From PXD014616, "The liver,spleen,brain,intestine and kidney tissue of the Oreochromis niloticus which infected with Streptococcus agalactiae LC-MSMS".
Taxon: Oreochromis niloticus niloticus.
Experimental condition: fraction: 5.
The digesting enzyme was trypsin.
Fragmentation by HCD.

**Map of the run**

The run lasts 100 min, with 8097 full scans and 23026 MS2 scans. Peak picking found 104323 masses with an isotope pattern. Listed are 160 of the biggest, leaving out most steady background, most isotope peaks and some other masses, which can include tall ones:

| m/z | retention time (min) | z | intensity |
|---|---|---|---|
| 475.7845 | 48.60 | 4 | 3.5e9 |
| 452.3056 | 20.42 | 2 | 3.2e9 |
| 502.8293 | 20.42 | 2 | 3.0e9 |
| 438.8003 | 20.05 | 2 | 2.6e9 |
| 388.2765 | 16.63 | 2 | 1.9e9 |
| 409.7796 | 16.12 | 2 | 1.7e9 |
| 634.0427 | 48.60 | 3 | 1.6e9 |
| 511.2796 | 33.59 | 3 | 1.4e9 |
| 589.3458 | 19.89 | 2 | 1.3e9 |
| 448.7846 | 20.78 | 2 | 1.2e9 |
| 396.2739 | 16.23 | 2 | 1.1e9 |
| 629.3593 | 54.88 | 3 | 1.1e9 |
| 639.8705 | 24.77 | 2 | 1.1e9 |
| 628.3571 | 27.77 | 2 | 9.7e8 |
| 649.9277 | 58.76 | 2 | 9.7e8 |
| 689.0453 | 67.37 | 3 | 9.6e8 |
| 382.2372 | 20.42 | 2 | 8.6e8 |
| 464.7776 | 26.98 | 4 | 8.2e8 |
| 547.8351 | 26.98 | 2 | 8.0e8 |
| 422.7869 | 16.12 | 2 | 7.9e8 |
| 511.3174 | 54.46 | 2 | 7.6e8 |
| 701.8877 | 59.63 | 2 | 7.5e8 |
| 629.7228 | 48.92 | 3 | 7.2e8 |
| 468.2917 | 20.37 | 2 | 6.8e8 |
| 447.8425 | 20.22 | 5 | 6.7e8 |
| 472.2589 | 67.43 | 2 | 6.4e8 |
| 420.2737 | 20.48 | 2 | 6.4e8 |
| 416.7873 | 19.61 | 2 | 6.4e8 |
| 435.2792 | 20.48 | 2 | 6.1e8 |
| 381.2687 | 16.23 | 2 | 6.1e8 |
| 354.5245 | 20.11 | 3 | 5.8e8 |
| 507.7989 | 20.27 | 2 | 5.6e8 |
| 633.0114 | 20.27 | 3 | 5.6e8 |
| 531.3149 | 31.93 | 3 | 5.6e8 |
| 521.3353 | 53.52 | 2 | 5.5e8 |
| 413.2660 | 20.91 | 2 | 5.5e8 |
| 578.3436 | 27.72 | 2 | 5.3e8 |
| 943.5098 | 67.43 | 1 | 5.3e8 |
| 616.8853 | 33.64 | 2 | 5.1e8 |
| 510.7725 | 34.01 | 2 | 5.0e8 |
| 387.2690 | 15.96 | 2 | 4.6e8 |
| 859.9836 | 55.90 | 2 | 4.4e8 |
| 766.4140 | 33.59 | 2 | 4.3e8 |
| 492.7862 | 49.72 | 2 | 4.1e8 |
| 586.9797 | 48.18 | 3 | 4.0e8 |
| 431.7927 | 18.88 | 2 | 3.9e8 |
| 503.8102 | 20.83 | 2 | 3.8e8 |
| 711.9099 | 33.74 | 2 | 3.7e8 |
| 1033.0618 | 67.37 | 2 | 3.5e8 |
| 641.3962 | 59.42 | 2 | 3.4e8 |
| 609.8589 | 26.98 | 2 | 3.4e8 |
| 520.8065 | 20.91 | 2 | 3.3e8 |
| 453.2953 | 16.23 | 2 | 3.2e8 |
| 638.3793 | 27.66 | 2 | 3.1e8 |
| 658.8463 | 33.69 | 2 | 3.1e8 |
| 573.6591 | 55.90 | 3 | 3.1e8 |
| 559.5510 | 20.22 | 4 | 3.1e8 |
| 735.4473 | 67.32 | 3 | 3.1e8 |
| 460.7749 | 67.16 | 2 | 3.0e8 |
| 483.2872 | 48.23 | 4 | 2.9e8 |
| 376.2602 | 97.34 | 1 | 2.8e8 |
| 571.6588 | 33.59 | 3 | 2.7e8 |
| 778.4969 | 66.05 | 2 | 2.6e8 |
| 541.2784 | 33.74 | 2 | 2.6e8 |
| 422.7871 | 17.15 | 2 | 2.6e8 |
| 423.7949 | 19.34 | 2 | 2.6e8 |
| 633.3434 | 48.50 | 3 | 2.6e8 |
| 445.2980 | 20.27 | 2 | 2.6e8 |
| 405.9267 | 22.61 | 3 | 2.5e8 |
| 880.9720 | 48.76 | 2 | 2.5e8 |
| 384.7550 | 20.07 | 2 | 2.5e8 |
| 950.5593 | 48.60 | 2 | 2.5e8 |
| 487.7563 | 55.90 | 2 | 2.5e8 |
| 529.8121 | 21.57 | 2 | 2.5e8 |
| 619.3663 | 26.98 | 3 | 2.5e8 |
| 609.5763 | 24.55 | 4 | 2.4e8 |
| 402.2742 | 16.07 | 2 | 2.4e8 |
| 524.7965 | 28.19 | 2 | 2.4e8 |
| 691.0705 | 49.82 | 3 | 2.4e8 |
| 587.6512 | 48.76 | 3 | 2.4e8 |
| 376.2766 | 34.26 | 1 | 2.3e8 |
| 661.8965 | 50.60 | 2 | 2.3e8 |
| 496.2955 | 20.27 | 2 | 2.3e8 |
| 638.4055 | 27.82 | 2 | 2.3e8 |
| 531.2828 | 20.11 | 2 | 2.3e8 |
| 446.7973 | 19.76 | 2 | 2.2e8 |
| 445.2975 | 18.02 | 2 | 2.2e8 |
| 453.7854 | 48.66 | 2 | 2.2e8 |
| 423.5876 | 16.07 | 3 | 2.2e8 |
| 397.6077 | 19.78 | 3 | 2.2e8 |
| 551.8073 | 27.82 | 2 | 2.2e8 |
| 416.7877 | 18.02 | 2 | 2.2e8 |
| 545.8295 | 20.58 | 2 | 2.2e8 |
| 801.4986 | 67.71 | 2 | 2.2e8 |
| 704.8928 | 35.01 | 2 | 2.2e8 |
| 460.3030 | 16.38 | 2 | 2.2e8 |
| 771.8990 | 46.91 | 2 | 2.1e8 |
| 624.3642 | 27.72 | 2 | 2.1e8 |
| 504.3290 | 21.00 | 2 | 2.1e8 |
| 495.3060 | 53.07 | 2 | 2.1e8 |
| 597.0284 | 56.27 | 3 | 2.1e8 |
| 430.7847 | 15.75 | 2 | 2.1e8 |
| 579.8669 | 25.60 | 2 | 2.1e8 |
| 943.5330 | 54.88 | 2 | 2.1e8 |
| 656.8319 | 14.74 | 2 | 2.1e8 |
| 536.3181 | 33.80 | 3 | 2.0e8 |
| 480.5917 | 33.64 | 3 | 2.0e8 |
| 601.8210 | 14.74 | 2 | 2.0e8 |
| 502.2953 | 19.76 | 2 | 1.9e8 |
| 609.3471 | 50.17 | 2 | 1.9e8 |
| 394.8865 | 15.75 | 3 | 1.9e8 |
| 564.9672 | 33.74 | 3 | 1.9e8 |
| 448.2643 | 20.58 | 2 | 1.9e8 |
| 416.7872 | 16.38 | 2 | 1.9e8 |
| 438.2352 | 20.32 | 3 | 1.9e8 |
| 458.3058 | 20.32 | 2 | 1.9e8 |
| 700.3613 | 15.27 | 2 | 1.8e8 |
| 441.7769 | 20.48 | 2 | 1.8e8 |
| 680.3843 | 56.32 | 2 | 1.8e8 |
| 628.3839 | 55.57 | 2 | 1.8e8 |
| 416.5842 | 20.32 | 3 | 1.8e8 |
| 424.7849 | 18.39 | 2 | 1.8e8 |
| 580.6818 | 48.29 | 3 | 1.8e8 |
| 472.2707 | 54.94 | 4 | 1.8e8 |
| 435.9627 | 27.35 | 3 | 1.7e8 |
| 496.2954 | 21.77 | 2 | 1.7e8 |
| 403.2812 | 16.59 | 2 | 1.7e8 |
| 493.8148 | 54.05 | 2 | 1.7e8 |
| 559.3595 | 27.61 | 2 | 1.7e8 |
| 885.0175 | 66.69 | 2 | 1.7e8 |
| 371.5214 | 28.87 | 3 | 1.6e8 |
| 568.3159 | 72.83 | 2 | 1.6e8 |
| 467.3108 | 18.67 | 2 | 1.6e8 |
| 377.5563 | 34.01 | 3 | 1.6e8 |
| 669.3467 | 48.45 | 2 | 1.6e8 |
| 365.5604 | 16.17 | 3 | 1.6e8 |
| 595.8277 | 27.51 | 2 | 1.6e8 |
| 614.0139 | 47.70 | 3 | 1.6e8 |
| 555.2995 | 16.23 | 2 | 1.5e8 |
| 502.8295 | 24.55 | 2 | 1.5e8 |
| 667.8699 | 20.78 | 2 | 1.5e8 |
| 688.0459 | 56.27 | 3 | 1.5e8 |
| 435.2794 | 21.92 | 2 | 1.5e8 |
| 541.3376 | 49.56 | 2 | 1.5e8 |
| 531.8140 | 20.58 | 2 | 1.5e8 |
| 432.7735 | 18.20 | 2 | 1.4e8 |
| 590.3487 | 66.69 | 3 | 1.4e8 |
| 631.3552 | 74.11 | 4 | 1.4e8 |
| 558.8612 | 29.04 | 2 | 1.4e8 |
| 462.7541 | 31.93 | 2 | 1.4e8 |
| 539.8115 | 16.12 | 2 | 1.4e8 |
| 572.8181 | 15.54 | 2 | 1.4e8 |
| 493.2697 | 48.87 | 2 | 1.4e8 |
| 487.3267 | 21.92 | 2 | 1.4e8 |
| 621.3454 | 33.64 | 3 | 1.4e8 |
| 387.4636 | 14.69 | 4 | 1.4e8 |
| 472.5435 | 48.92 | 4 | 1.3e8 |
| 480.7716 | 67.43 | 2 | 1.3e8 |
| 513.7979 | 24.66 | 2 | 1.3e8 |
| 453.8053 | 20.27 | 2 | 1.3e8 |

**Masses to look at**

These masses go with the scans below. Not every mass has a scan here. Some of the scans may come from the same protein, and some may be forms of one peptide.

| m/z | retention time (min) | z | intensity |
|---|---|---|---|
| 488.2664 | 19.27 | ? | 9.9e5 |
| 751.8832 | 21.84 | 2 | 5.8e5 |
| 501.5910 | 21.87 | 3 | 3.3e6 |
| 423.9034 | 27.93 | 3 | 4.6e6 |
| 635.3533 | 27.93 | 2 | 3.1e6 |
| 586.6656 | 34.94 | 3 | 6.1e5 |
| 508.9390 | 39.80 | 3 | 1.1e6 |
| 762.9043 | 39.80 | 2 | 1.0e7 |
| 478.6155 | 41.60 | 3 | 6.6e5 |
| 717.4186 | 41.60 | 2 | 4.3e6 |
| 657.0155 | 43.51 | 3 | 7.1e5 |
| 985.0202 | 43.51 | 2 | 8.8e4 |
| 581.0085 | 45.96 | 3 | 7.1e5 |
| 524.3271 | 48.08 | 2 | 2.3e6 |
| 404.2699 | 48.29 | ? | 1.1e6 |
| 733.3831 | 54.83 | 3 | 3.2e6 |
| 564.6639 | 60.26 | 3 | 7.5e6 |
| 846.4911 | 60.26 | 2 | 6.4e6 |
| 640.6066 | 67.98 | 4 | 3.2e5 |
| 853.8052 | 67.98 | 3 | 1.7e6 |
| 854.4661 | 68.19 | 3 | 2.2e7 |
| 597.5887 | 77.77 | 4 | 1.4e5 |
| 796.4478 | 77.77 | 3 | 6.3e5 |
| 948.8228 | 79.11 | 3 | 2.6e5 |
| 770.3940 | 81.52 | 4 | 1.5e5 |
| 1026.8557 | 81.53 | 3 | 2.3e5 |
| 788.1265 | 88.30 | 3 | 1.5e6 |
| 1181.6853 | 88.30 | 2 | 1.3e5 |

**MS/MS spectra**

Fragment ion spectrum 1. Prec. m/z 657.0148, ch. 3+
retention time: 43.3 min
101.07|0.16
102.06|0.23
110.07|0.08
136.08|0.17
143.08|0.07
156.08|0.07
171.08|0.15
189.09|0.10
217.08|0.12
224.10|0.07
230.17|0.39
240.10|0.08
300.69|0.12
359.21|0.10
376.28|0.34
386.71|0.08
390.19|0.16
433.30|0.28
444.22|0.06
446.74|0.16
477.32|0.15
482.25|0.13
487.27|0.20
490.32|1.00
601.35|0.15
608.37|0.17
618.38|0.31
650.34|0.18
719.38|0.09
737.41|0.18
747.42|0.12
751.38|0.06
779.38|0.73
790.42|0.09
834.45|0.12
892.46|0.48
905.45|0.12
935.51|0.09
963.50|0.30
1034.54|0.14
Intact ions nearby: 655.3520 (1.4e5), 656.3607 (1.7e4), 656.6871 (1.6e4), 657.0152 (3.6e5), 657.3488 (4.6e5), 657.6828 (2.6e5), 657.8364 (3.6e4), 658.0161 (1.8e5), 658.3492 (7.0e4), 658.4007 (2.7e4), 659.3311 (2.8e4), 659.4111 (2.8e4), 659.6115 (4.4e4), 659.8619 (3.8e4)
Annotation: 376.28 y1+ +K[+229.1629] | 433.30 y2+ +G | 490.32 y3+ +G | 618.38 y4+ +Q | 747.42 y5+ +E | 834.45 y6+ +S | 935.51 y7+ +T | 359.21 b1+ +[+229.1629]-E | 487.27 b2+ +Q | 650.34 b3+ +Y | 779.38 b4+ +E | 892.46 b5+ +L | 963.50 b6+ +A | 1034.54 b7+ +A | 601.35 y4-NH3+ | 751.38 a4+ | 143.08 int(AA) | 171.08 int(TS-H2O) | 189.09 int(TS) | 217.08 int(SE) | 101.07 imm(Q) | 102.06 imm(E) | 136.08 imm(Y) | 230.17 whole tag
Best hit: [+229.1629]-EQYELAATSEQGGK[+229.1629]
ID confidence: 99%
Lower-ranked matches: none
From: Sodium/potassium-transporting ATPase subunit alpha (ATP1A1, A0A669F5X0)

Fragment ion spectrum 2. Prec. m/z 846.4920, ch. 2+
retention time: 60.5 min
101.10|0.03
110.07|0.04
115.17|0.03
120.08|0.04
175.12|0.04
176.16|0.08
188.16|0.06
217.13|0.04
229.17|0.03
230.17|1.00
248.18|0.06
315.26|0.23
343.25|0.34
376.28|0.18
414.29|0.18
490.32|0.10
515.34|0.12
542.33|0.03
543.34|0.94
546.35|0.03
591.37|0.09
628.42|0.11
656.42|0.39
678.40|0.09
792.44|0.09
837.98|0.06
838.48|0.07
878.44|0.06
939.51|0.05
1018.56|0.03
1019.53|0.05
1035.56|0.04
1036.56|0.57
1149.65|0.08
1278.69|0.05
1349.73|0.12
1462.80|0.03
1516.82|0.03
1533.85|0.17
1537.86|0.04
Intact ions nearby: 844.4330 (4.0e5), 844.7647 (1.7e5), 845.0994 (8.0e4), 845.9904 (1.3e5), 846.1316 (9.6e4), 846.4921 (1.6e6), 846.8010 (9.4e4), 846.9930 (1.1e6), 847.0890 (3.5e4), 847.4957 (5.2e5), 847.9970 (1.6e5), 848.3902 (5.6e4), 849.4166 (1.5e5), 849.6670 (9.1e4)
Annotation: 376.28 y1+ +K[+229.1629] | 490.32 y2+ +N | 591.37 y3+ +T | 678.40 y4+ +S | 792.44 y5+ +N | 939.51 y6+ +F | 1036.56 y7+ +P | 1149.65 y8+ +I | 1278.69 y9+ +E | 1349.73 y10+ +A | 343.25 b1+ +[+229.1629]-I | 414.29 b2+ +A | 543.34 b3+ +E | 656.42 b4+ +I | 1018.56 y7-H2O+ | 1019.53 y7-NH3+ | 315.26 a1+ | 515.34 a3+ | 628.42 a4+ | 837.98 prec-NH3++ | 120.08 imm(F) | 230.17 whole tag | 838.48 prec-NH3++ isotope
Best hit: [+229.1629]-IAEIPFNSTNK[+229.1629]
ID confidence: 99%
Lower-ranked matches: none
From: Sodium/potassium-transporting ATPase subunit alpha (ATP1A1, A0A669F5X0)

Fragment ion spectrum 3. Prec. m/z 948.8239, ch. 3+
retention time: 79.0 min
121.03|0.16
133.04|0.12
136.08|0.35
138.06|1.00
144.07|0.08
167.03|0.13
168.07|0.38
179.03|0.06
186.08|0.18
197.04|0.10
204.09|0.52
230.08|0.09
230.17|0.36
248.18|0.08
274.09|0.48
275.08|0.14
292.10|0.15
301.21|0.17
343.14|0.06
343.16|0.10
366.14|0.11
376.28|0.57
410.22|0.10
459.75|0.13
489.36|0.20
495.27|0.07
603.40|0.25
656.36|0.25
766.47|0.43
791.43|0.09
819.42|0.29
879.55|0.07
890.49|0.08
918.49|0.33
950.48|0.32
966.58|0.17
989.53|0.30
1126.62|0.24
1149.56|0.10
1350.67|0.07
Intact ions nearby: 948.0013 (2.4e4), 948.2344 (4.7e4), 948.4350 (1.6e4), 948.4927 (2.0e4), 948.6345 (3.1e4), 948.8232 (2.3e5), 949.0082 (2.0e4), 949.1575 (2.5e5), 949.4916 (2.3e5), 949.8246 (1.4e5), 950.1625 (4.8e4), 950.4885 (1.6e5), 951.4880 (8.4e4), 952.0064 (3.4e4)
Annotation: 376.28 y1+ +K[+229.1629] | 489.36 y2+ +L | 603.40 y3+ +N | 766.47 y4+ +Y | 879.55 y5+ +I | 966.58 y6+ +S | 1126.62 y7+ +C[+57.0215] | 791.43 y11++ | 301.21 b1+ +[+229.1629]-A | 656.36 b5+ | 819.42 b6+ +Y | 918.49 b7+ +V | 989.53 b8+ +A | 1149.56 b9+ +C[+57.0215] | 890.49 a7+ | 230.08 int(DN) | 275.08 int(C[+57.0215]GG) | 343.16 int(LDN) | 133.04 imm(C(cam)) | 136.08 imm(Y) | 230.17 whole tag
Best hit: [+229.1629]-APSGNYVAC[+57.0215]GGLDNIC[+57.0215]SIYNLK[+229.1629]
ID confidence: 99%
Lower-ranked matches: none
From: Guanine nucleotide binding protein (G protein), beta polypeptide 1a (gnb1a, A0A669ESQ8)

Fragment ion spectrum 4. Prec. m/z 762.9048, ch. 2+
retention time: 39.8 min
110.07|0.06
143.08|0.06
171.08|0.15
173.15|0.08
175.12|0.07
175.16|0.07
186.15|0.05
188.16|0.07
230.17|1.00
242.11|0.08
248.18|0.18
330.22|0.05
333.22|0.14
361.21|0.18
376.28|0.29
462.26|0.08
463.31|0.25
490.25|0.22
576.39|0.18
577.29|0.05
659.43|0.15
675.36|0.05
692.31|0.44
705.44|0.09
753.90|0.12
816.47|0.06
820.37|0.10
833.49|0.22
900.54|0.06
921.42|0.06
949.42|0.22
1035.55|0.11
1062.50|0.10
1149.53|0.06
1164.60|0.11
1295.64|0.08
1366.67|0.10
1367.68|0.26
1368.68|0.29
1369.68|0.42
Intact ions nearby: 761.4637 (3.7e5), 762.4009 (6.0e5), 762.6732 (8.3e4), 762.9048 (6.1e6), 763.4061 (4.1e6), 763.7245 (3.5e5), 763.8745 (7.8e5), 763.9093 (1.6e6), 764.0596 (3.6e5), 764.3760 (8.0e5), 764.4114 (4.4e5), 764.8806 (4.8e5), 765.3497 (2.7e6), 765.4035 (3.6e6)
Annotation: 376.28 y1+ +K[+229.1629] | 463.31 y2+ +S | 576.39 y3+ +L | 705.44 y4+ +E | 833.49 y5+ +Q | 1035.55 y7+ +SD | 1164.60 y8+ +E | 361.21 b1+ +[+229.1629]-M | 490.25 b2+ +E | 577.29 b3+ +S | 692.31 b4+ +D | 820.37 b5+ +Q | 949.42 b6+ +E | 1062.50 b7+ +L | 1149.53 b8+ +S | 816.47 y5-NH3+ | 333.22 a1+ | 462.26 a2+ | 921.42 a6+ | 753.90 prec-H2O++ | 230.17 whole tag
Best hit: [+229.1629]-MESDQELSK[+229.1629]
ID confidence: 99%
Lower-ranked matches: none
From: U5 small nuclear ribonucleoprotein 200 kDa helicase (SNRNP200, I3JX75)

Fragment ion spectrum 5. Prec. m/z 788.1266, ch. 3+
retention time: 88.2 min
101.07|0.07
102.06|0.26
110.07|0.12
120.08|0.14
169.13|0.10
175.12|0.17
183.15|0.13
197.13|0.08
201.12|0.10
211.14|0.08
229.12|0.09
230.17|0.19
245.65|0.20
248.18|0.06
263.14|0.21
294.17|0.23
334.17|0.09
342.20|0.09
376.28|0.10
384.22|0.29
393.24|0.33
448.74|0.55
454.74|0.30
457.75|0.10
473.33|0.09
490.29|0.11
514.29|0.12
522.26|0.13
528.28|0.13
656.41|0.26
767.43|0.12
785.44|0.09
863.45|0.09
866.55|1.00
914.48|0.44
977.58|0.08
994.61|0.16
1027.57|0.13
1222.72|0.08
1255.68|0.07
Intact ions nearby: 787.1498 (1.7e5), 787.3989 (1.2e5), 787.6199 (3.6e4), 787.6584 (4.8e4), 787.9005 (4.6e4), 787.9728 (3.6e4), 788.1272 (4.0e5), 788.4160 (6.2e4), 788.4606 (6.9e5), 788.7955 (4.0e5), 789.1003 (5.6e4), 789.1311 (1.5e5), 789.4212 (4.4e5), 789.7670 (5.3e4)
Annotation: 175.12 y1+ +R | 656.41 y6+ | 866.55 y8+ +PL | 994.61 y9+ +Q | 1222.72 y11+ +DL | 393.24 b1+ +[+229.1629]-Y | 490.29 b2+ +P | 785.44 b5+ +PPT | 914.48 b6+ +E | 1027.57 b7+ +L | 1255.68 b9+ +LD | 977.58 y9-NH3+ | 767.43 b5-H2O+ | 169.13 int(PV-CO) | 183.15 int(PL-CO) | 197.13 int(PV) | 201.12 int(VT) | 211.14 int(PL) | 229.12 int(LD) | 342.20 int(LLD) | 522.26 int(PPPTE) | 101.07 imm(Q) | 102.06 imm(E) | 230.17 whole tag
Best hit: [+229.1629]-YPPPTELLDLQPLPVTALR
ID confidence: 99%
Lower-ranked matches: none
From: U5 small nuclear ribonucleoprotein 200 kDa helicase (SNRNP200, I3JX75)

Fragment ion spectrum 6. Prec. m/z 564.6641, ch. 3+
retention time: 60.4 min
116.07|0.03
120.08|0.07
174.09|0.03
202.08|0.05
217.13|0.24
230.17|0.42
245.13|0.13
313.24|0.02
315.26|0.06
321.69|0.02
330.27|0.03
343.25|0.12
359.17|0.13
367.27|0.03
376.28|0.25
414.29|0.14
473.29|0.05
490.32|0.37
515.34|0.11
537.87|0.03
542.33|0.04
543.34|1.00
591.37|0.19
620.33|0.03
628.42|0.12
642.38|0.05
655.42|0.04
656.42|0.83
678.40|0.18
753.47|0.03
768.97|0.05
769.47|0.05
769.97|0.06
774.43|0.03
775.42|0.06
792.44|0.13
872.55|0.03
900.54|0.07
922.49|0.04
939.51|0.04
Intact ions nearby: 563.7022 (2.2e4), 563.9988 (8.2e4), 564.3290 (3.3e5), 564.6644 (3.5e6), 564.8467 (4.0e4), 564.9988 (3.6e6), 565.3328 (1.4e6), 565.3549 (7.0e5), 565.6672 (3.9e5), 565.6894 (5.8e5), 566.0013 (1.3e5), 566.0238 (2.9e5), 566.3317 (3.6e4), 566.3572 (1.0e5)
Same neutral mass as scan 2, in a different charge state and at about the same time. Shared peaks include scan 2's b3+, b4+, y1+, y2+, y3+, y4+, y5+ and y6+.
Annotation: 376.28 y1+ +K[+229.1629] | 490.32 y2+ +N | 591.37 y3+ +T | 678.40 y4+ +S | 792.44 y5+ +N | 939.51 y6+ +F | 343.25 b1+ +[+229.1629]-I | 414.29 b2+ +A | 543.34 b3+ +E | 656.42 b4+ +I | 753.47 b5+ +P | 900.54 b6+ +F | 473.29 y2-NH3+ | 774.43 y5-H2O+ | 775.42 y5-NH3+ | 922.49 y6-NH3+ | 315.26 a1+ | 515.34 a3+ | 628.42 a4+ | 872.55 a6+ | 174.09 int(NS-CO) | 202.08 int(NS) | 217.13 int(PF-CO) | 245.13 int(PF) | 359.17 int(PFN) | 120.08 imm(F) | 230.17 whole tag
Best hit: [+229.1629]-IAEIPFNSTNK[+229.1629]
ID confidence: 99%
Lower-ranked matches: none
From: Sodium/potassium-transporting ATPase subunit alpha (ATP1A1, A0A669F5X0)

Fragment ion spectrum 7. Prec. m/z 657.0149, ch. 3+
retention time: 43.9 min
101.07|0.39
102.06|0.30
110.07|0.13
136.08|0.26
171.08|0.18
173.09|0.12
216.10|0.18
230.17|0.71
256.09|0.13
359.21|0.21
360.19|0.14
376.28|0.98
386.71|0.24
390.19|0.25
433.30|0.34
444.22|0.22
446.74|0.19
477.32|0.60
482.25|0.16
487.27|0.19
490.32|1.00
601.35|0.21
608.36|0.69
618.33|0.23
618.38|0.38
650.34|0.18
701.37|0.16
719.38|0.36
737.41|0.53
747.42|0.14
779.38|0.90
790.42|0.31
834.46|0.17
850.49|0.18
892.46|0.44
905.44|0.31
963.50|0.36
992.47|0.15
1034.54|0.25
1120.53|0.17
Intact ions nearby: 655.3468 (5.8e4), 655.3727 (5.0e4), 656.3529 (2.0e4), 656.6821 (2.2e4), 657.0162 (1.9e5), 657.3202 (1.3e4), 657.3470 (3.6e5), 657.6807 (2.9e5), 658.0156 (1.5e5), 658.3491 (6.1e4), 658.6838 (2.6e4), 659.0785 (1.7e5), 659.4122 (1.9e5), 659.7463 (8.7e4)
The same precursor as scan 1. The peaks in common include scan 1's b6+, b7+, y1+, y2+, y3+, y4+, y5+ and y6+.
Annotation: 376.28 y1+ +K[+229.1629] | 433.30 y2+ +G | 490.32 y3+ +G | 618.38 y4+ +Q | 747.42 y5+ +E | 834.46 y6+ +S | 359.21 b1+ +[+229.1629]-E | 487.27 b2+ +Q | 650.34 b3+ +Y | 779.38 b4+ +E | 892.46 b5+ +L | 963.50 b6+ +A | 1034.54 b7+ +A | 601.35 y4-NH3+ | 173.09 int(AT) | 101.07 imm(Q) | 102.06 imm(E) | 136.08 imm(Y) | 230.17 whole tag
Best hit: [+229.1629]-EQYELAATSEQGGK[+229.1629]
ID confidence: 99%
Lower-ranked matches: none
From: Sodium/potassium-transporting ATPase subunit alpha (ATP1A1, A0A669F5X0)

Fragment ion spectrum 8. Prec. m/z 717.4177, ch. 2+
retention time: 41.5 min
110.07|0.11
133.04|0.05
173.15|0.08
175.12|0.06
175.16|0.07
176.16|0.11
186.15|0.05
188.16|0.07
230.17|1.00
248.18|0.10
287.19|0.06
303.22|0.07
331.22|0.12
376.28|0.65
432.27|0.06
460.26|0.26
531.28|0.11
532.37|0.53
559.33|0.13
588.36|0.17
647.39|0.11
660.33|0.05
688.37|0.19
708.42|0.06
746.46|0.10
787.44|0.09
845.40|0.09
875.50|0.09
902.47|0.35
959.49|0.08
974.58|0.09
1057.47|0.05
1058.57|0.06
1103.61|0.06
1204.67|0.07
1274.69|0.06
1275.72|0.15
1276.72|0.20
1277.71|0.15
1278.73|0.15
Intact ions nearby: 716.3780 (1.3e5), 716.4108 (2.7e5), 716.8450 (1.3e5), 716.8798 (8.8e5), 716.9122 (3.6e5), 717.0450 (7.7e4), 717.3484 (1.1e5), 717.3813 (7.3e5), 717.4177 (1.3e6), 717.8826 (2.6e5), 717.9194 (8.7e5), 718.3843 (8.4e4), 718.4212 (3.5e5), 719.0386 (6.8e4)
Annotation: 376.28 y1+ +K[+229.1629] | 532.37 y3+ +GV | 647.39 y4+ +D | 746.46 y5+ +V | 875.50 y6+ +E | 974.58 y7+ +V | 1103.61 y8+ +E | 331.22 b1+ +[+229.1629]-T | 460.26 b2+ +E | 559.33 b3+ +V | 688.37 b4+ +E | 787.44 b5+ +V | 902.47 b6+ +D | 959.49 b7+ +G | 1058.57 b8+ +V | 303.22 a1+ | 432.27 a2+ | 708.42 prec-H2O++ | 230.17 whole tag
Best hit: [+229.1629]-TEVEVDGVK[+229.1629]
ID confidence: 99%
Lower-ranked matches: none
From: Complex I assembly factor ACAD9, mitochondrial (ACAD9, A0A669B701)

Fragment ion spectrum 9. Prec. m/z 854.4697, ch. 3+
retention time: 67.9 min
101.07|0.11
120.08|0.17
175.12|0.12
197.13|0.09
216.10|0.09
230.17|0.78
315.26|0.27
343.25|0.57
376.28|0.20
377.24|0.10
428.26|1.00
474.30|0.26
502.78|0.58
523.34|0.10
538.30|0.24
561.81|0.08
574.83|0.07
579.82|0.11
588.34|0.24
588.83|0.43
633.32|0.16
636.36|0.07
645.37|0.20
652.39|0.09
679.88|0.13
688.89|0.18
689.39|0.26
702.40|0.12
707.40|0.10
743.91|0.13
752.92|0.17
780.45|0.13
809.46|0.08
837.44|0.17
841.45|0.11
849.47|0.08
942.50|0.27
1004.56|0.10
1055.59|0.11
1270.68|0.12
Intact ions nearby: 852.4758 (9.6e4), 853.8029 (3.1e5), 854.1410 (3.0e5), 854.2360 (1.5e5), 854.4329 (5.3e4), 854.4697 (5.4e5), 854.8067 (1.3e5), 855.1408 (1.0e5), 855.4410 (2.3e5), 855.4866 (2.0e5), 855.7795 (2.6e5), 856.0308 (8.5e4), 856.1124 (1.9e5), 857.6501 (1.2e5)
Annotation: 175.12 y1+ +R | 428.26 y4+ +PVG | 841.45 y8+ | 942.50 y9+ +T | 1055.59 y10+ +I | 1270.68 y12+ +SQ | 1004.56 b5+ | 502.78 b5++ | 538.30 b6++ +A | 588.83 b7++ +T | 645.37 b8++ +L | 688.89 b9++ +S | 752.92 b10++ +Q | 809.46 b11++ +I | 579.82 b7-H2O++ | 636.36 b8-H2O++ | 679.88 b9-H2O++ | 743.91 b10-H2O++ | 197.13 int(PV) | 216.10 int(SQ) | 101.07 imm(Q) | 230.17 whole tag | 689.39 b9++ isotope
Best hit: [+229.1629]-K[+229.1629]AC[+57.0215]ADATLSQITANIDPVGR as its M+2 isotope
ID confidence: 90%
Lower-ranked matches: none
From: Guanine nucleotide binding protein (G protein), beta polypeptide 1a (gnb1a, A0A669ESQ8)

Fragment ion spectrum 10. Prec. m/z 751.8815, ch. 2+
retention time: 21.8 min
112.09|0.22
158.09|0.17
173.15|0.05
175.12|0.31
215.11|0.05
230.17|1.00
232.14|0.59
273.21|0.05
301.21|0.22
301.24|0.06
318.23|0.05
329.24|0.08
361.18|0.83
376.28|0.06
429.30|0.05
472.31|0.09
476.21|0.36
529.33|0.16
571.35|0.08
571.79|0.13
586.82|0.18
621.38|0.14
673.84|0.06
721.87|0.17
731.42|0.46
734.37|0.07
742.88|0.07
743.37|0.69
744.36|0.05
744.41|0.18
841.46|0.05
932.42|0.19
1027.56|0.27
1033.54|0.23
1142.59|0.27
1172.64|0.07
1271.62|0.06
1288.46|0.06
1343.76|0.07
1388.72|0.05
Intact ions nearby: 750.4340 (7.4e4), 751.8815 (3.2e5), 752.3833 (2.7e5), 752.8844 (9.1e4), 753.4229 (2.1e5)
Annotation: 175.12 y1+ +R | 232.14 y2+ +G | 361.18 y3+ +E | 476.21 y4+ +D | 932.42 y8+ | 301.21 b1+ +[+229.1629]-A | 571.35 b3+ +NR | 1027.56 b7+ | 1142.59 b8+ +D | 571.79 b8++ | 1271.62 b9+ +E | 158.09 y1-NH3+ | 215.11 y2-NH3+ | 273.21 a1+ | 742.88 prec-H2O++ | 743.37 prec-NH3++ | 112.09 imm(R-NH3) | 230.17 whole tag
Best hit: [+229.1629]-ANRPMLDDEGR
ID confidence: 99%
Lower-ranked matches: none
From: U5 small nuclear ribonucleoprotein 200 kDa helicase (SNRNP200, I3JX75)

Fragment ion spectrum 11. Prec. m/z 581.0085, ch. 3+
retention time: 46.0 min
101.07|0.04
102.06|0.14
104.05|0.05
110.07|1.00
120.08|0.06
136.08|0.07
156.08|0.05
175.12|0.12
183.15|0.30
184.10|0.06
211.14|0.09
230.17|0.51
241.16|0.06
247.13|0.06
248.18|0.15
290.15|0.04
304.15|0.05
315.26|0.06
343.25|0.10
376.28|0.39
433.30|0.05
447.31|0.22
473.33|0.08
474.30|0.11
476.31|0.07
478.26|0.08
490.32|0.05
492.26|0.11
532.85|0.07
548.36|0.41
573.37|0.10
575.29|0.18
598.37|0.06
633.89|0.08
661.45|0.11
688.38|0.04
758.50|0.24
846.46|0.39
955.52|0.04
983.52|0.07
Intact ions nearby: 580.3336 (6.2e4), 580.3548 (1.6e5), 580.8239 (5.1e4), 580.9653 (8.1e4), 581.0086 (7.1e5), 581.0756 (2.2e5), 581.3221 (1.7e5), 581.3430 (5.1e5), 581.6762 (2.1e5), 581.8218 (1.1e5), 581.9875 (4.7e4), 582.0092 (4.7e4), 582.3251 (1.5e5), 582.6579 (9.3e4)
Annotation: 376.28 y1+ +K[+229.1629] | 447.31 y2+ +A | 548.36 y3+ +T | 661.45 y4+ +I | 758.50 y5+ +P | 343.25 b1+ +[+229.1629]-I | 474.30 b2+ +M | 573.37 b3+ +V | 846.46 b6+ +TGD | 983.52 b7+ +H | 492.26 b7++ | 315.26 a1+ | 955.52 a7+ | 183.15 int(PI-CO) | 211.14 int(PI) | 104.05 imm(M) | 110.07 imm(H) | 230.17 whole tag
Best hit: [+229.1629]-IMVTGDHPITAK[+229.1629]
ID confidence: 99%
Lower-ranked matches: none
From: Sodium/potassium-transporting ATPase subunit alpha (ATP1A1, A0A669F5X0)

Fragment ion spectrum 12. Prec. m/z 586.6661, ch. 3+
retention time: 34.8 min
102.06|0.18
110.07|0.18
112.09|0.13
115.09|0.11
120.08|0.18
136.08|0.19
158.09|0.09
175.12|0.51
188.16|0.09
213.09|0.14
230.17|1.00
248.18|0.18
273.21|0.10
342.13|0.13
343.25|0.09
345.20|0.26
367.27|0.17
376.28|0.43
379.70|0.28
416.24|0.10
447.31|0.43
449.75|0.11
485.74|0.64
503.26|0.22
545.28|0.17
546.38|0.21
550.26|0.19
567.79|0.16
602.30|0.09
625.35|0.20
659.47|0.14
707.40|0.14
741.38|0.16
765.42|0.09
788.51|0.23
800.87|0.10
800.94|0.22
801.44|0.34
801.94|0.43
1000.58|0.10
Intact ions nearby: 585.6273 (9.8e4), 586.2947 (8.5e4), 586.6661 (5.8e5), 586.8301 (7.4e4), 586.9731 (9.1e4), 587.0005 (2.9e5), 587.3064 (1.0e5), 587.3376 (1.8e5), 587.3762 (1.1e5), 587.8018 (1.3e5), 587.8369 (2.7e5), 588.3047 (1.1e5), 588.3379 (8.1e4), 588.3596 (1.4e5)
Annotation: 376.28 y1+ +K[+229.1629] | 447.31 y2+ +A | 546.38 y3+ +V | 659.47 y4+ +I | 788.51 y5+ +E | 1000.58 y7+ +PD | 707.40 y11++ | 345.20 b1+ +[+229.1629]-D | 416.24 b2+ +A | 545.28 b3+ +E | 602.30 b4+ +G | 379.70 b5++ +R | 485.74 b7++ +PD | 550.26 b8++ +E | 741.38 b5-NH3+ | 213.09 int(PD) | 342.13 int(PDE) | 102.06 imm(E) | 112.09 imm(R-NH3) | 230.17 whole tag
Best hit: [+229.1629]-DAEGRPDEIVAK[+229.1629]
ID confidence: 99%
Lower-ranked matches: none
From: Ubiquitin carboxyl-terminal hydrolase (usp4, A0A669C9F5)

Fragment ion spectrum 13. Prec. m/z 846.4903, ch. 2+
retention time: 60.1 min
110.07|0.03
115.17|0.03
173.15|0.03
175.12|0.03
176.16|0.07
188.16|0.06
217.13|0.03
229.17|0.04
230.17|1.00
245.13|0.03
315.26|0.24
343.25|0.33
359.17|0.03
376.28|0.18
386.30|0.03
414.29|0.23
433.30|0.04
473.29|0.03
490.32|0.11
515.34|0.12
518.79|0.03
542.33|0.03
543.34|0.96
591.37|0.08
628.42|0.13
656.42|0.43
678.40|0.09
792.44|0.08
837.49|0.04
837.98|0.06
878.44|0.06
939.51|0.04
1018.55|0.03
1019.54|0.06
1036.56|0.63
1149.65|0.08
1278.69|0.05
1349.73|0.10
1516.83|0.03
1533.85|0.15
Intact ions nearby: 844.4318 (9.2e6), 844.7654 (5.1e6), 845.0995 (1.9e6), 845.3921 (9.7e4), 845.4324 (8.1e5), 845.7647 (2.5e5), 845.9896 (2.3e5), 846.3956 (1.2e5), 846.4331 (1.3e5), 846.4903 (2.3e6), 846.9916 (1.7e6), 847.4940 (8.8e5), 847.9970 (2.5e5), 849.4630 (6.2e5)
Same precursor as scan 2 and at about the same time. Recurring here: scan 2's y3+, y4+, y5+, y6+, y7+, y8+, y9+ and y10+.
Annotation: 376.28 y1+ +K[+229.1629] | 490.32 y2+ +N | 591.37 y3+ +T | 678.40 y4+ +S | 792.44 y5+ +N | 939.51 y6+ +F | 1036.56 y7+ +P | 518.79 y7++ | 1149.65 y8+ +I | 1278.69 y9+ +E | 1349.73 y10+ +A | 343.25 b1+ +[+229.1629]-I | 414.29 b2+ +A | 543.34 b3+ +E | 656.42 b4+ +I | 473.29 y2-NH3+ | 1018.55 y7-H2O+ | 1019.54 y7-NH3+ | 315.26 a1+ | 386.30 a2+ | 515.34 a3+ | 628.42 a4+ | 837.49 prec-H2O++ | 837.98 prec-NH3++ | 217.13 int(PF-CO) | 245.13 int(PF) | 359.17 int(PFN) | 230.17 whole tag
Best hit: [+229.1629]-IAEIPFNSTNK[+229.1629]
ID confidence: 99%
Lower-ranked matches: none
From: Sodium/potassium-transporting ATPase subunit alpha (ATP1A1, A0A669F5X0)

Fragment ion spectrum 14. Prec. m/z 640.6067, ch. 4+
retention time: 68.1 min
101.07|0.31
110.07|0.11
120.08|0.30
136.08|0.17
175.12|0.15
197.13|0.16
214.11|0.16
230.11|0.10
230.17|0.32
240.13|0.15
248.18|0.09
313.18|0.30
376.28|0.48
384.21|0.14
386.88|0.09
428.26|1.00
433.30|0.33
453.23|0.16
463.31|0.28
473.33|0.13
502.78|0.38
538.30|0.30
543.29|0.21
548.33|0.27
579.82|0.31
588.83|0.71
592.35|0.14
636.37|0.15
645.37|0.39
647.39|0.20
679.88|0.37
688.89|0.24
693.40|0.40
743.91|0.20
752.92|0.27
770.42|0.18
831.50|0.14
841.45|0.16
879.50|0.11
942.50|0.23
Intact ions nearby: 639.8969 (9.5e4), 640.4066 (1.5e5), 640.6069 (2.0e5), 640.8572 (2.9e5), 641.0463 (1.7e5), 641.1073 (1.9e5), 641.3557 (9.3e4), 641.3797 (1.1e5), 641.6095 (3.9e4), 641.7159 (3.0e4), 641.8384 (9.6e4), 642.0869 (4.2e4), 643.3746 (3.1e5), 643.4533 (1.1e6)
Annotation: 175.12 y1+ +R | 428.26 y4+ +PVG | 543.29 y5+ +D | 770.42 y7+ +NI | 841.45 y8+ +A | 942.50 y9+ +T | 502.78 b5++ | 538.30 b6++ +A | 588.83 b7++ +T | 645.37 b8++ +L | 688.89 b9++ +S | 752.92 b10++ +Q | 579.82 b7-H2O++ | 636.37 b8-H2O++ | 679.88 b9-H2O++ | 743.91 b10-H2O++ | 197.13 int(PV) | 101.07 imm(Q) | 230.17 whole tag
Best hit: [+229.1629]-K[+229.1629]AC[+57.0215]ADATLSQITANIDPVGR
ID confidence: 99%
Lower-ranked matches: none
From: Guanine nucleotide binding protein (G protein), beta polypeptide 1a (gnb1a, A0A669ESQ8)

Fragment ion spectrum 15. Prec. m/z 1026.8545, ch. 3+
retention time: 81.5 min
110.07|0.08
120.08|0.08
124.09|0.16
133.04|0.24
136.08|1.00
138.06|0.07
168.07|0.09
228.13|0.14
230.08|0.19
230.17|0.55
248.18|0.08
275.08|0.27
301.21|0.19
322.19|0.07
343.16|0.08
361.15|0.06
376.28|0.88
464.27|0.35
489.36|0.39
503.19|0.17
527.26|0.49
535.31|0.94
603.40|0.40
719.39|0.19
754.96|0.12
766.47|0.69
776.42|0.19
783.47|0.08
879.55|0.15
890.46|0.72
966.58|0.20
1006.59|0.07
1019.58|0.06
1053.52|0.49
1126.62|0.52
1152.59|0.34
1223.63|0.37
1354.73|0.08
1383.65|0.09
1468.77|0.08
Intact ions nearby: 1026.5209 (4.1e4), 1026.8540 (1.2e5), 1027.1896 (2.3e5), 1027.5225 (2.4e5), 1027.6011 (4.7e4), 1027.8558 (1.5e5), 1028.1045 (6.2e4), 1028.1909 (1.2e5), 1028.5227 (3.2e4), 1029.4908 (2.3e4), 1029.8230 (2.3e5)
Compared with scan 3, the neutral mass is about 234.09 Da heavier. Recurring here: that scan's b1+, y1+, y2+, y3+, y4+, y5+, y6+ and y7+. Shifted by that mass: that scan's b5+ to 890.46 (b7+ here), b6+ to 1053.52 (b8+ here), b7+ to 1152.59 (b9+ here), b8+ to 1223.63 (b10+ here), b9+ to 1383.65 (b11+ here).
Annotation: 376.28 y1+ +K[+229.1629] | 489.36 y2+ +L | 603.40 y3+ +N | 766.47 y4+ +Y | 879.55 y5+ +I | 966.58 y6+ +S | 1126.62 y7+ +C[+57.0215] | 1468.77 y10+ +DNI | 301.21 b1+ +[+229.1629]-A | 464.27 b2+ +Y | 535.31 b3+ +A | 719.39 b5+ +PS | 776.42 b6+ +G | 890.46 b7+ +N | 1053.52 b8+ +Y | 1152.59 b9+ +V | 1223.63 b10+ +A | 1383.65 b11+ +C[+57.0215] | 228.13 int(NI) | 230.08 int(DN) | 275.08 int(C[+57.0215]GG) | 343.16 int(LDN) | 361.15 int(IC[+57.0215]S) | 503.19 int(DNIC[+57.0215]) | 133.04 imm(C(cam)) | 136.08 imm(Y) | 230.17 whole tag
Best hit: [+229.1629]-AYAPSGNYVAC[+57.0215]GGLDNIC[+57.0215]SIYNLK[+229.1629]
ID confidence: 99%
Lower-ranked matches: none
From: Guanine nucleotide binding protein (G protein), beta polypeptide 1a (gnb1a, A0A669ESQ8)

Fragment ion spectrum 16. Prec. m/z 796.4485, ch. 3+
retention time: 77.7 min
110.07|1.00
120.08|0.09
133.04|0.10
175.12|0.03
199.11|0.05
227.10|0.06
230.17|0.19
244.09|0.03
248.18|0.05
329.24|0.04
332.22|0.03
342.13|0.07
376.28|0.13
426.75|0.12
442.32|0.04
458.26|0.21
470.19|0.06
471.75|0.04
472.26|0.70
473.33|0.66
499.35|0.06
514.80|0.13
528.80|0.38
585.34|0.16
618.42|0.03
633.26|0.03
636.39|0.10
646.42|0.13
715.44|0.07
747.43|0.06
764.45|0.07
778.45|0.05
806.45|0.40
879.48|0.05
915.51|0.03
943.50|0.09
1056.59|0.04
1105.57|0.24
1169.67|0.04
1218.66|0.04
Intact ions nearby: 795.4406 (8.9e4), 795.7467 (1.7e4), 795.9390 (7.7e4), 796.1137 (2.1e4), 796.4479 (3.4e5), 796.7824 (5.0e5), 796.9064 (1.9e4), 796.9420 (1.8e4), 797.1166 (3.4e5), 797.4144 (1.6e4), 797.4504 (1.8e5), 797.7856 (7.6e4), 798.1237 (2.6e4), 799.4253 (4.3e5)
Annotation: 376.28 y1+ +K[+229.1629] | 473.33 y2+ +P | 636.39 y3+ +Y | 764.45 y4+ +Q | 879.48 y5+ +D | 1105.57 y7+ +PE | 1218.66 y8+ +L | 329.24 b1+ +[+229.1629]-V | 442.32 b2+ +L | 499.35 b3+ +G | 646.42 b4+ +F | 806.45 b5+ +C[+57.0215] | 943.50 b6+ +H | 472.26 b6++ | 1056.59 b7+ +L | 528.80 b7++ | 1169.67 b8+ +L | 585.34 b8++ | 747.43 y4-NH3+ | 618.42 a4+ | 778.45 a5+ | 915.51 a6+ | 199.11 int(PE-CO) | 227.10 int(PE) | 244.09 int(DQ) | 342.13 int(PED) | 470.19 int(PEDQ) | 633.26 int(PEDQY) | 110.07 imm(H) | 120.08 imm(F) | 133.04 imm(C(cam)) | 230.17 whole tag
Best hit: [+229.1629]-VLGFC[+57.0215]HLLLPEDQYPK[+229.1629]
ID confidence: 99%
Lower-ranked matches: none
From: a variant or close relative of Sodium/potassium-transporting ATPase subunit alpha (ATP1A1, A0A669F5X0)

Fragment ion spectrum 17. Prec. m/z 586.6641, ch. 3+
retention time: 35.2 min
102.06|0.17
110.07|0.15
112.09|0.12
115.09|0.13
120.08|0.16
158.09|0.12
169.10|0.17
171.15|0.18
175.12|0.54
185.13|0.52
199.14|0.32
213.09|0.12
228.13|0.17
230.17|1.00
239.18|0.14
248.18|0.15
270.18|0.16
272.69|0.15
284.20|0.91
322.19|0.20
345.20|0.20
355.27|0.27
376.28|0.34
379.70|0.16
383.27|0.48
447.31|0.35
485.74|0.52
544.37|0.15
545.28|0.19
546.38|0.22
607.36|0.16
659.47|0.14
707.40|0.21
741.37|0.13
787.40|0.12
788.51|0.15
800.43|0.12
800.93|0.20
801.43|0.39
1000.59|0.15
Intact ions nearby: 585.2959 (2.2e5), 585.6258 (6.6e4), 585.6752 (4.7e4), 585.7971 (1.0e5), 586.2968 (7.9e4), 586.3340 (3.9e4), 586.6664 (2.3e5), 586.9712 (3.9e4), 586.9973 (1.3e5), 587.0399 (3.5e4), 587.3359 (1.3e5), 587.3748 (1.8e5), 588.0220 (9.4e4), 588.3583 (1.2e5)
Same precursor as scan 12 and at about the same time. The peaks in common include that scan's b7++, y1+, y2+, y3+, y4+, y5+, y7+ and y11++.
Annotation: 376.28 y1+ +K[+229.1629] | 447.31 y2+ +A | 546.38 y3+ +V | 659.47 y4+ +I | 788.51 y5+ +E | 1000.59 y7+ +PD | 607.36 y9++ +GR | 707.40 y11++ +AE | 345.20 b1+ +[+229.1629]-D | 545.28 b3+ +AE | 379.70 b5++ +GR | 485.74 b7++ +PD | 741.37 b5-NH3+ | 284.20 int(IVA) | 102.06 imm(E) | 112.09 imm(R-NH3) | 230.17 whole tag
Best hit: [+229.1629]-DAEGRPDEIVAK[+229.1629]
ID confidence: 99%
Lower-ranked matches: none
From: Ubiquitin carboxyl-terminal hydrolase (usp4, A0A669C9F5)

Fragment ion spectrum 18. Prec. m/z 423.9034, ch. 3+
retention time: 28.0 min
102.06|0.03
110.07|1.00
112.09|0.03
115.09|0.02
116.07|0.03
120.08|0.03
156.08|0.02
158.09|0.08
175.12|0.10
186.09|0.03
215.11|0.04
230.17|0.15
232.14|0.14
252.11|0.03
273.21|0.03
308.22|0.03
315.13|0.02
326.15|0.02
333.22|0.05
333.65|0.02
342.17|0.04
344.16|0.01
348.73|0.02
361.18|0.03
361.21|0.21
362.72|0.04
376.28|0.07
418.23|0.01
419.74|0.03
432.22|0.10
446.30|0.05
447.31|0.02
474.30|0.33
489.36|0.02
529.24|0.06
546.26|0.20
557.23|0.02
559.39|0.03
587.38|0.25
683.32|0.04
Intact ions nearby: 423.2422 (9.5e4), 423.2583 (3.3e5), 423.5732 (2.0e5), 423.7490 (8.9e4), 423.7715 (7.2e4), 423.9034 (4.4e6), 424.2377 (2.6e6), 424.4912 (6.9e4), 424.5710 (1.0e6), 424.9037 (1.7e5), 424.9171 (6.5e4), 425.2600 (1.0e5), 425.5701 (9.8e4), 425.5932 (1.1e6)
Annotation: 175.12 y1+ +R | 232.14 y2+ +G | 361.18 y3+ +E | 432.22 y4+ +A | 546.26 y5+ +N | 683.32 y6+ +H | 342.17 y6++ | 361.21 b1+ +[+229.1629]-M | 474.30 b2+ +L | 587.38 b3+ +L | 362.72 b4++ +H | 419.74 b5++ +N | 158.09 y1-NH3+ | 215.11 y2-NH3+ | 344.16 y3-NH3+ | 529.24 y5-NH3+ | 333.65 y6-NH3++ | 333.22 a1+ | 446.30 a2+ | 559.39 a3+ | 418.23 prec-NH3+++ | 186.09 int(NA) | 252.11 int(HN) | 315.13 int(NAE) | 102.06 imm(E) | 110.07 imm(H) | 112.09 imm(R-NH3) | 230.17 whole tag
Best hit: [+229.1629]-MLLHNAEGR
ID confidence: 99%
Lower-ranked matches: none
From: U5 small nuclear ribonucleoprotein 200 kDa helicase (SNRNP200, I3JX75)

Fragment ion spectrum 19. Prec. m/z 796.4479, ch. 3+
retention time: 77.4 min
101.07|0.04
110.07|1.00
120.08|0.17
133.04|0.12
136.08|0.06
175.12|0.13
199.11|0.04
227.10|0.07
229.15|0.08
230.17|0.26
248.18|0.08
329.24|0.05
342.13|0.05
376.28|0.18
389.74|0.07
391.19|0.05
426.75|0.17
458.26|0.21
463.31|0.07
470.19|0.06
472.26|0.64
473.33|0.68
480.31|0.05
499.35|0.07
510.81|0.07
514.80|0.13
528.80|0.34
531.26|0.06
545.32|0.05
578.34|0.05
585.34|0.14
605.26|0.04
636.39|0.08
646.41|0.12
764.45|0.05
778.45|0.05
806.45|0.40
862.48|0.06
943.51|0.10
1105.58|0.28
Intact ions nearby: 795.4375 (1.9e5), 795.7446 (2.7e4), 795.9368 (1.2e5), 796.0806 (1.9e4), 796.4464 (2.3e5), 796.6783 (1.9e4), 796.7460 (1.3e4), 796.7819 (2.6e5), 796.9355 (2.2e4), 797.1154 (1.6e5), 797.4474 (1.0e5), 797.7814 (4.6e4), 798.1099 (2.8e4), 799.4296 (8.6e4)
Same precursor as scan 16 and at about the same time. Shared peaks include that scan's b6++, b7++, b8++, y1+, y2+, y3+, y4+ and y7+.
Annotation: 376.28 y1+ +K[+229.1629] | 473.33 y2+ +P | 636.39 y3+ +Y | 764.45 y4+ +Q | 1105.58 y7+ +PED | 329.24 b1+ +[+229.1629]-V | 499.35 b3+ +LG | 646.41 b4+ +F | 806.45 b5+ +C[+57.0215] | 943.51 b6+ +H | 472.26 b6++ | 528.80 b7++ +L | 585.34 b8++ +L | 778.45 a5+ | 199.11 int(PE-CO) | 227.10 int(PE) | 342.13 int(PED) | 470.19 int(PEDQ) | 101.07 imm(Q) | 110.07 imm(H) | 120.08 imm(F) | 133.04 imm(C(cam)) | 136.08 imm(Y) | 230.17 whole tag
Best hit: [+229.1629]-VLGFC[+57.0215]HLLLPEDQYPK[+229.1629]
ID confidence: 99%
Lower-ranked matches: none
From: a variant or close relative of Sodium/potassium-transporting ATPase subunit alpha (ATP1A1, A0A669F5X0)

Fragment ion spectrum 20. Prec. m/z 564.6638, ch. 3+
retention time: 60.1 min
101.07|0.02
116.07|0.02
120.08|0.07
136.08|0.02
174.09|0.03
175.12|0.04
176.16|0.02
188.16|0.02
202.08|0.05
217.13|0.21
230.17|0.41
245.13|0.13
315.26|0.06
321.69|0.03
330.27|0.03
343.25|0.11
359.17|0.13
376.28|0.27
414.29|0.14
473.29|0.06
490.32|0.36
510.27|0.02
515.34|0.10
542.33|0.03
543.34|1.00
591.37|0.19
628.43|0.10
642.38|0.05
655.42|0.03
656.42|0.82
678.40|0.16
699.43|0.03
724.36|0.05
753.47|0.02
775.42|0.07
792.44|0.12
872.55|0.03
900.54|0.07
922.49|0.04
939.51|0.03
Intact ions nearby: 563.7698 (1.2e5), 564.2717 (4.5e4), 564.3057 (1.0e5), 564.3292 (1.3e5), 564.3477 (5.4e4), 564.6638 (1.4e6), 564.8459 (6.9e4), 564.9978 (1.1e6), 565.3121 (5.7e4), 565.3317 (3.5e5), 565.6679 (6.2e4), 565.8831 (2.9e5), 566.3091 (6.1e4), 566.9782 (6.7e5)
The same neutral mass as scan 2, in a different charge state and at about the same time. The peaks in common include scan 2's b3+, b4+, y1+, y2+, y3+, y4+, y5+ and y6+.
Annotation: 376.28 y1+ +K[+229.1629] | 490.32 y2+ +N | 591.37 y3+ +T | 678.40 y4+ +S | 792.44 y5+ +N | 939.51 y6+ +F | 343.25 b1+ +[+229.1629]-I | 414.29 b2+ +A | 543.34 b3+ +E | 656.42 b4+ +I | 753.47 b5+ +P | 900.54 b6+ +F | 473.29 y2-NH3+ | 775.42 y5-NH3+ | 922.49 y6-NH3+ | 510.27 y7-NH3++ | 315.26 a1+ | 515.34 a3+ | 628.43 a4+ | 872.55 a6+ | 174.09 int(NS-CO) | 202.08 int(NS) | 217.13 int(PF-CO) | 245.13 int(PF) | 359.17 int(PFN) | 120.08 imm(F) | 230.17 whole tag
Best hit: [+229.1629]-IAEIPFNSTNK[+229.1629]
ID confidence: 99%
Lower-ranked matches: none
From: Sodium/potassium-transporting ATPase subunit alpha (ATP1A1, A0A669F5X0)

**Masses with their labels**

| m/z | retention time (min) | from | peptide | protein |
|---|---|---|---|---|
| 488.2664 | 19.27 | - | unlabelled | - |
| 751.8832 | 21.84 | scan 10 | [+229.1629]-ANRPMLDDEGR | SNRNP200 |
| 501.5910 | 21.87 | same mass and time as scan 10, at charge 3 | [+229.1629]-ANRPMLDDEGR | SNRNP200 |
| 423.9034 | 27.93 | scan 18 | [+229.1629]-MLLHNAEGR | SNRNP200 |
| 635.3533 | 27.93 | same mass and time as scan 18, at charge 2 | [+229.1629]-MLLHNAEGR | SNRNP200 |
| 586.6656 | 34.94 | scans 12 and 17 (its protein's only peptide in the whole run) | [+229.1629]-DAEGRPDEIVAK[+229.1629] | usp4 (rests on one peptide) |
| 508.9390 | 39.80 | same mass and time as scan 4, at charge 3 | [+229.1629]-MESDQELSK[+229.1629] | SNRNP200 |
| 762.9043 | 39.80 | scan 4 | [+229.1629]-MESDQELSK[+229.1629] | SNRNP200 |
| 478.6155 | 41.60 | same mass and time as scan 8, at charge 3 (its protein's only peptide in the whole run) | [+229.1629]-TEVEVDGVK[+229.1629] | ACAD9 (rests on one peptide) |
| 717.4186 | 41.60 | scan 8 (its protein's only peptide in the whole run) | [+229.1629]-TEVEVDGVK[+229.1629] | ACAD9 (rests on one peptide) |
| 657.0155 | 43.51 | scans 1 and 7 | [+229.1629]-EQYELAATSEQGGK[+229.1629] | ATP1A1 |
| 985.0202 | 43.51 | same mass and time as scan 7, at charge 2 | [+229.1629]-EQYELAATSEQGGK[+229.1629] | ATP1A1 |
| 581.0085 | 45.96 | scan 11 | [+229.1629]-IMVTGDHPITAK[+229.1629] | ATP1A1 |
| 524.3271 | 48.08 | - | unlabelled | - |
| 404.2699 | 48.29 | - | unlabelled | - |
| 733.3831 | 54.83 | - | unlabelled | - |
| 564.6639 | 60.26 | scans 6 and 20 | [+229.1629]-IAEIPFNSTNK[+229.1629] | ATP1A1 |
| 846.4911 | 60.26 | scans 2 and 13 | [+229.1629]-IAEIPFNSTNK[+229.1629] | ATP1A1 |
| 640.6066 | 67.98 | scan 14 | [+229.1629]-K[+229.1629]AC[+57.0215]ADATLSQITANIDPVGR | gnb1a |
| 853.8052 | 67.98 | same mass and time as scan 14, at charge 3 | [+229.1629]-K[+229.1629]AC[+57.0215]ADATLSQITANIDPVGR | gnb1a |
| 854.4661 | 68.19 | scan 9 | [+229.1629]-K[+229.1629]AC[+57.0215]ADATLSQITANIDPVGR as its M+2 isotope | gnb1a |
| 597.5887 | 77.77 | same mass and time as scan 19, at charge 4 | [+229.1629]-VLGFC[+57.0215]HLLLPEDQYPK[+229.1629] | a variant or close relative of ATP1A1 |
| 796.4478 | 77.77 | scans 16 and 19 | [+229.1629]-VLGFC[+57.0215]HLLLPEDQYPK[+229.1629] | a variant or close relative of ATP1A1 |
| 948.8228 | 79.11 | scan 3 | [+229.1629]-APSGNYVAC[+57.0215]GGLDNIC[+57.0215]SIYNLK[+229.1629] | gnb1a |
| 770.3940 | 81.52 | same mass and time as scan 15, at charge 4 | [+229.1629]-AYAPSGNYVAC[+57.0215]GGLDNIC[+57.0215]SIYNLK[+229.1629] | gnb1a |
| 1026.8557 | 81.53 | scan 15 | [+229.1629]-AYAPSGNYVAC[+57.0215]GGLDNIC[+57.0215]SIYNLK[+229.1629] | gnb1a |
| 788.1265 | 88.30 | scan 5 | [+229.1629]-YPPPTELLDLQPLPVTALR | SNRNP200 |
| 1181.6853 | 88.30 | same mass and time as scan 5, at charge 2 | [+229.1629]-YPPPTELLDLQPLPVTALR | SNRNP200 |

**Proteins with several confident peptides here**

- Scans 1, 2, 6, 7, 11, 13, 16, 19 and 20: 4 peptides of Sodium/potassium-transporting ATPase subunit alpha (ATP1A1, A0A669F5X0) or of its close relatives.
- Scans 3, 9, 14 and 15: 3 peptides of Guanine nucleotide binding protein (G protein), beta polypeptide 1a (gnb1a, A0A669ESQ8). These scans cover residues 23-42 and 104-127 of its 340 residues.
- Scans 4, 5, 10 and 18: 4 peptides of U5 small nuclear ribonucleoprotein 200 kDa helicase (SNRNP200, I3JX75). These scans cover residues 350-358, 1293-1311, 1365-1373 and 1689-1699 of its 2136 residues.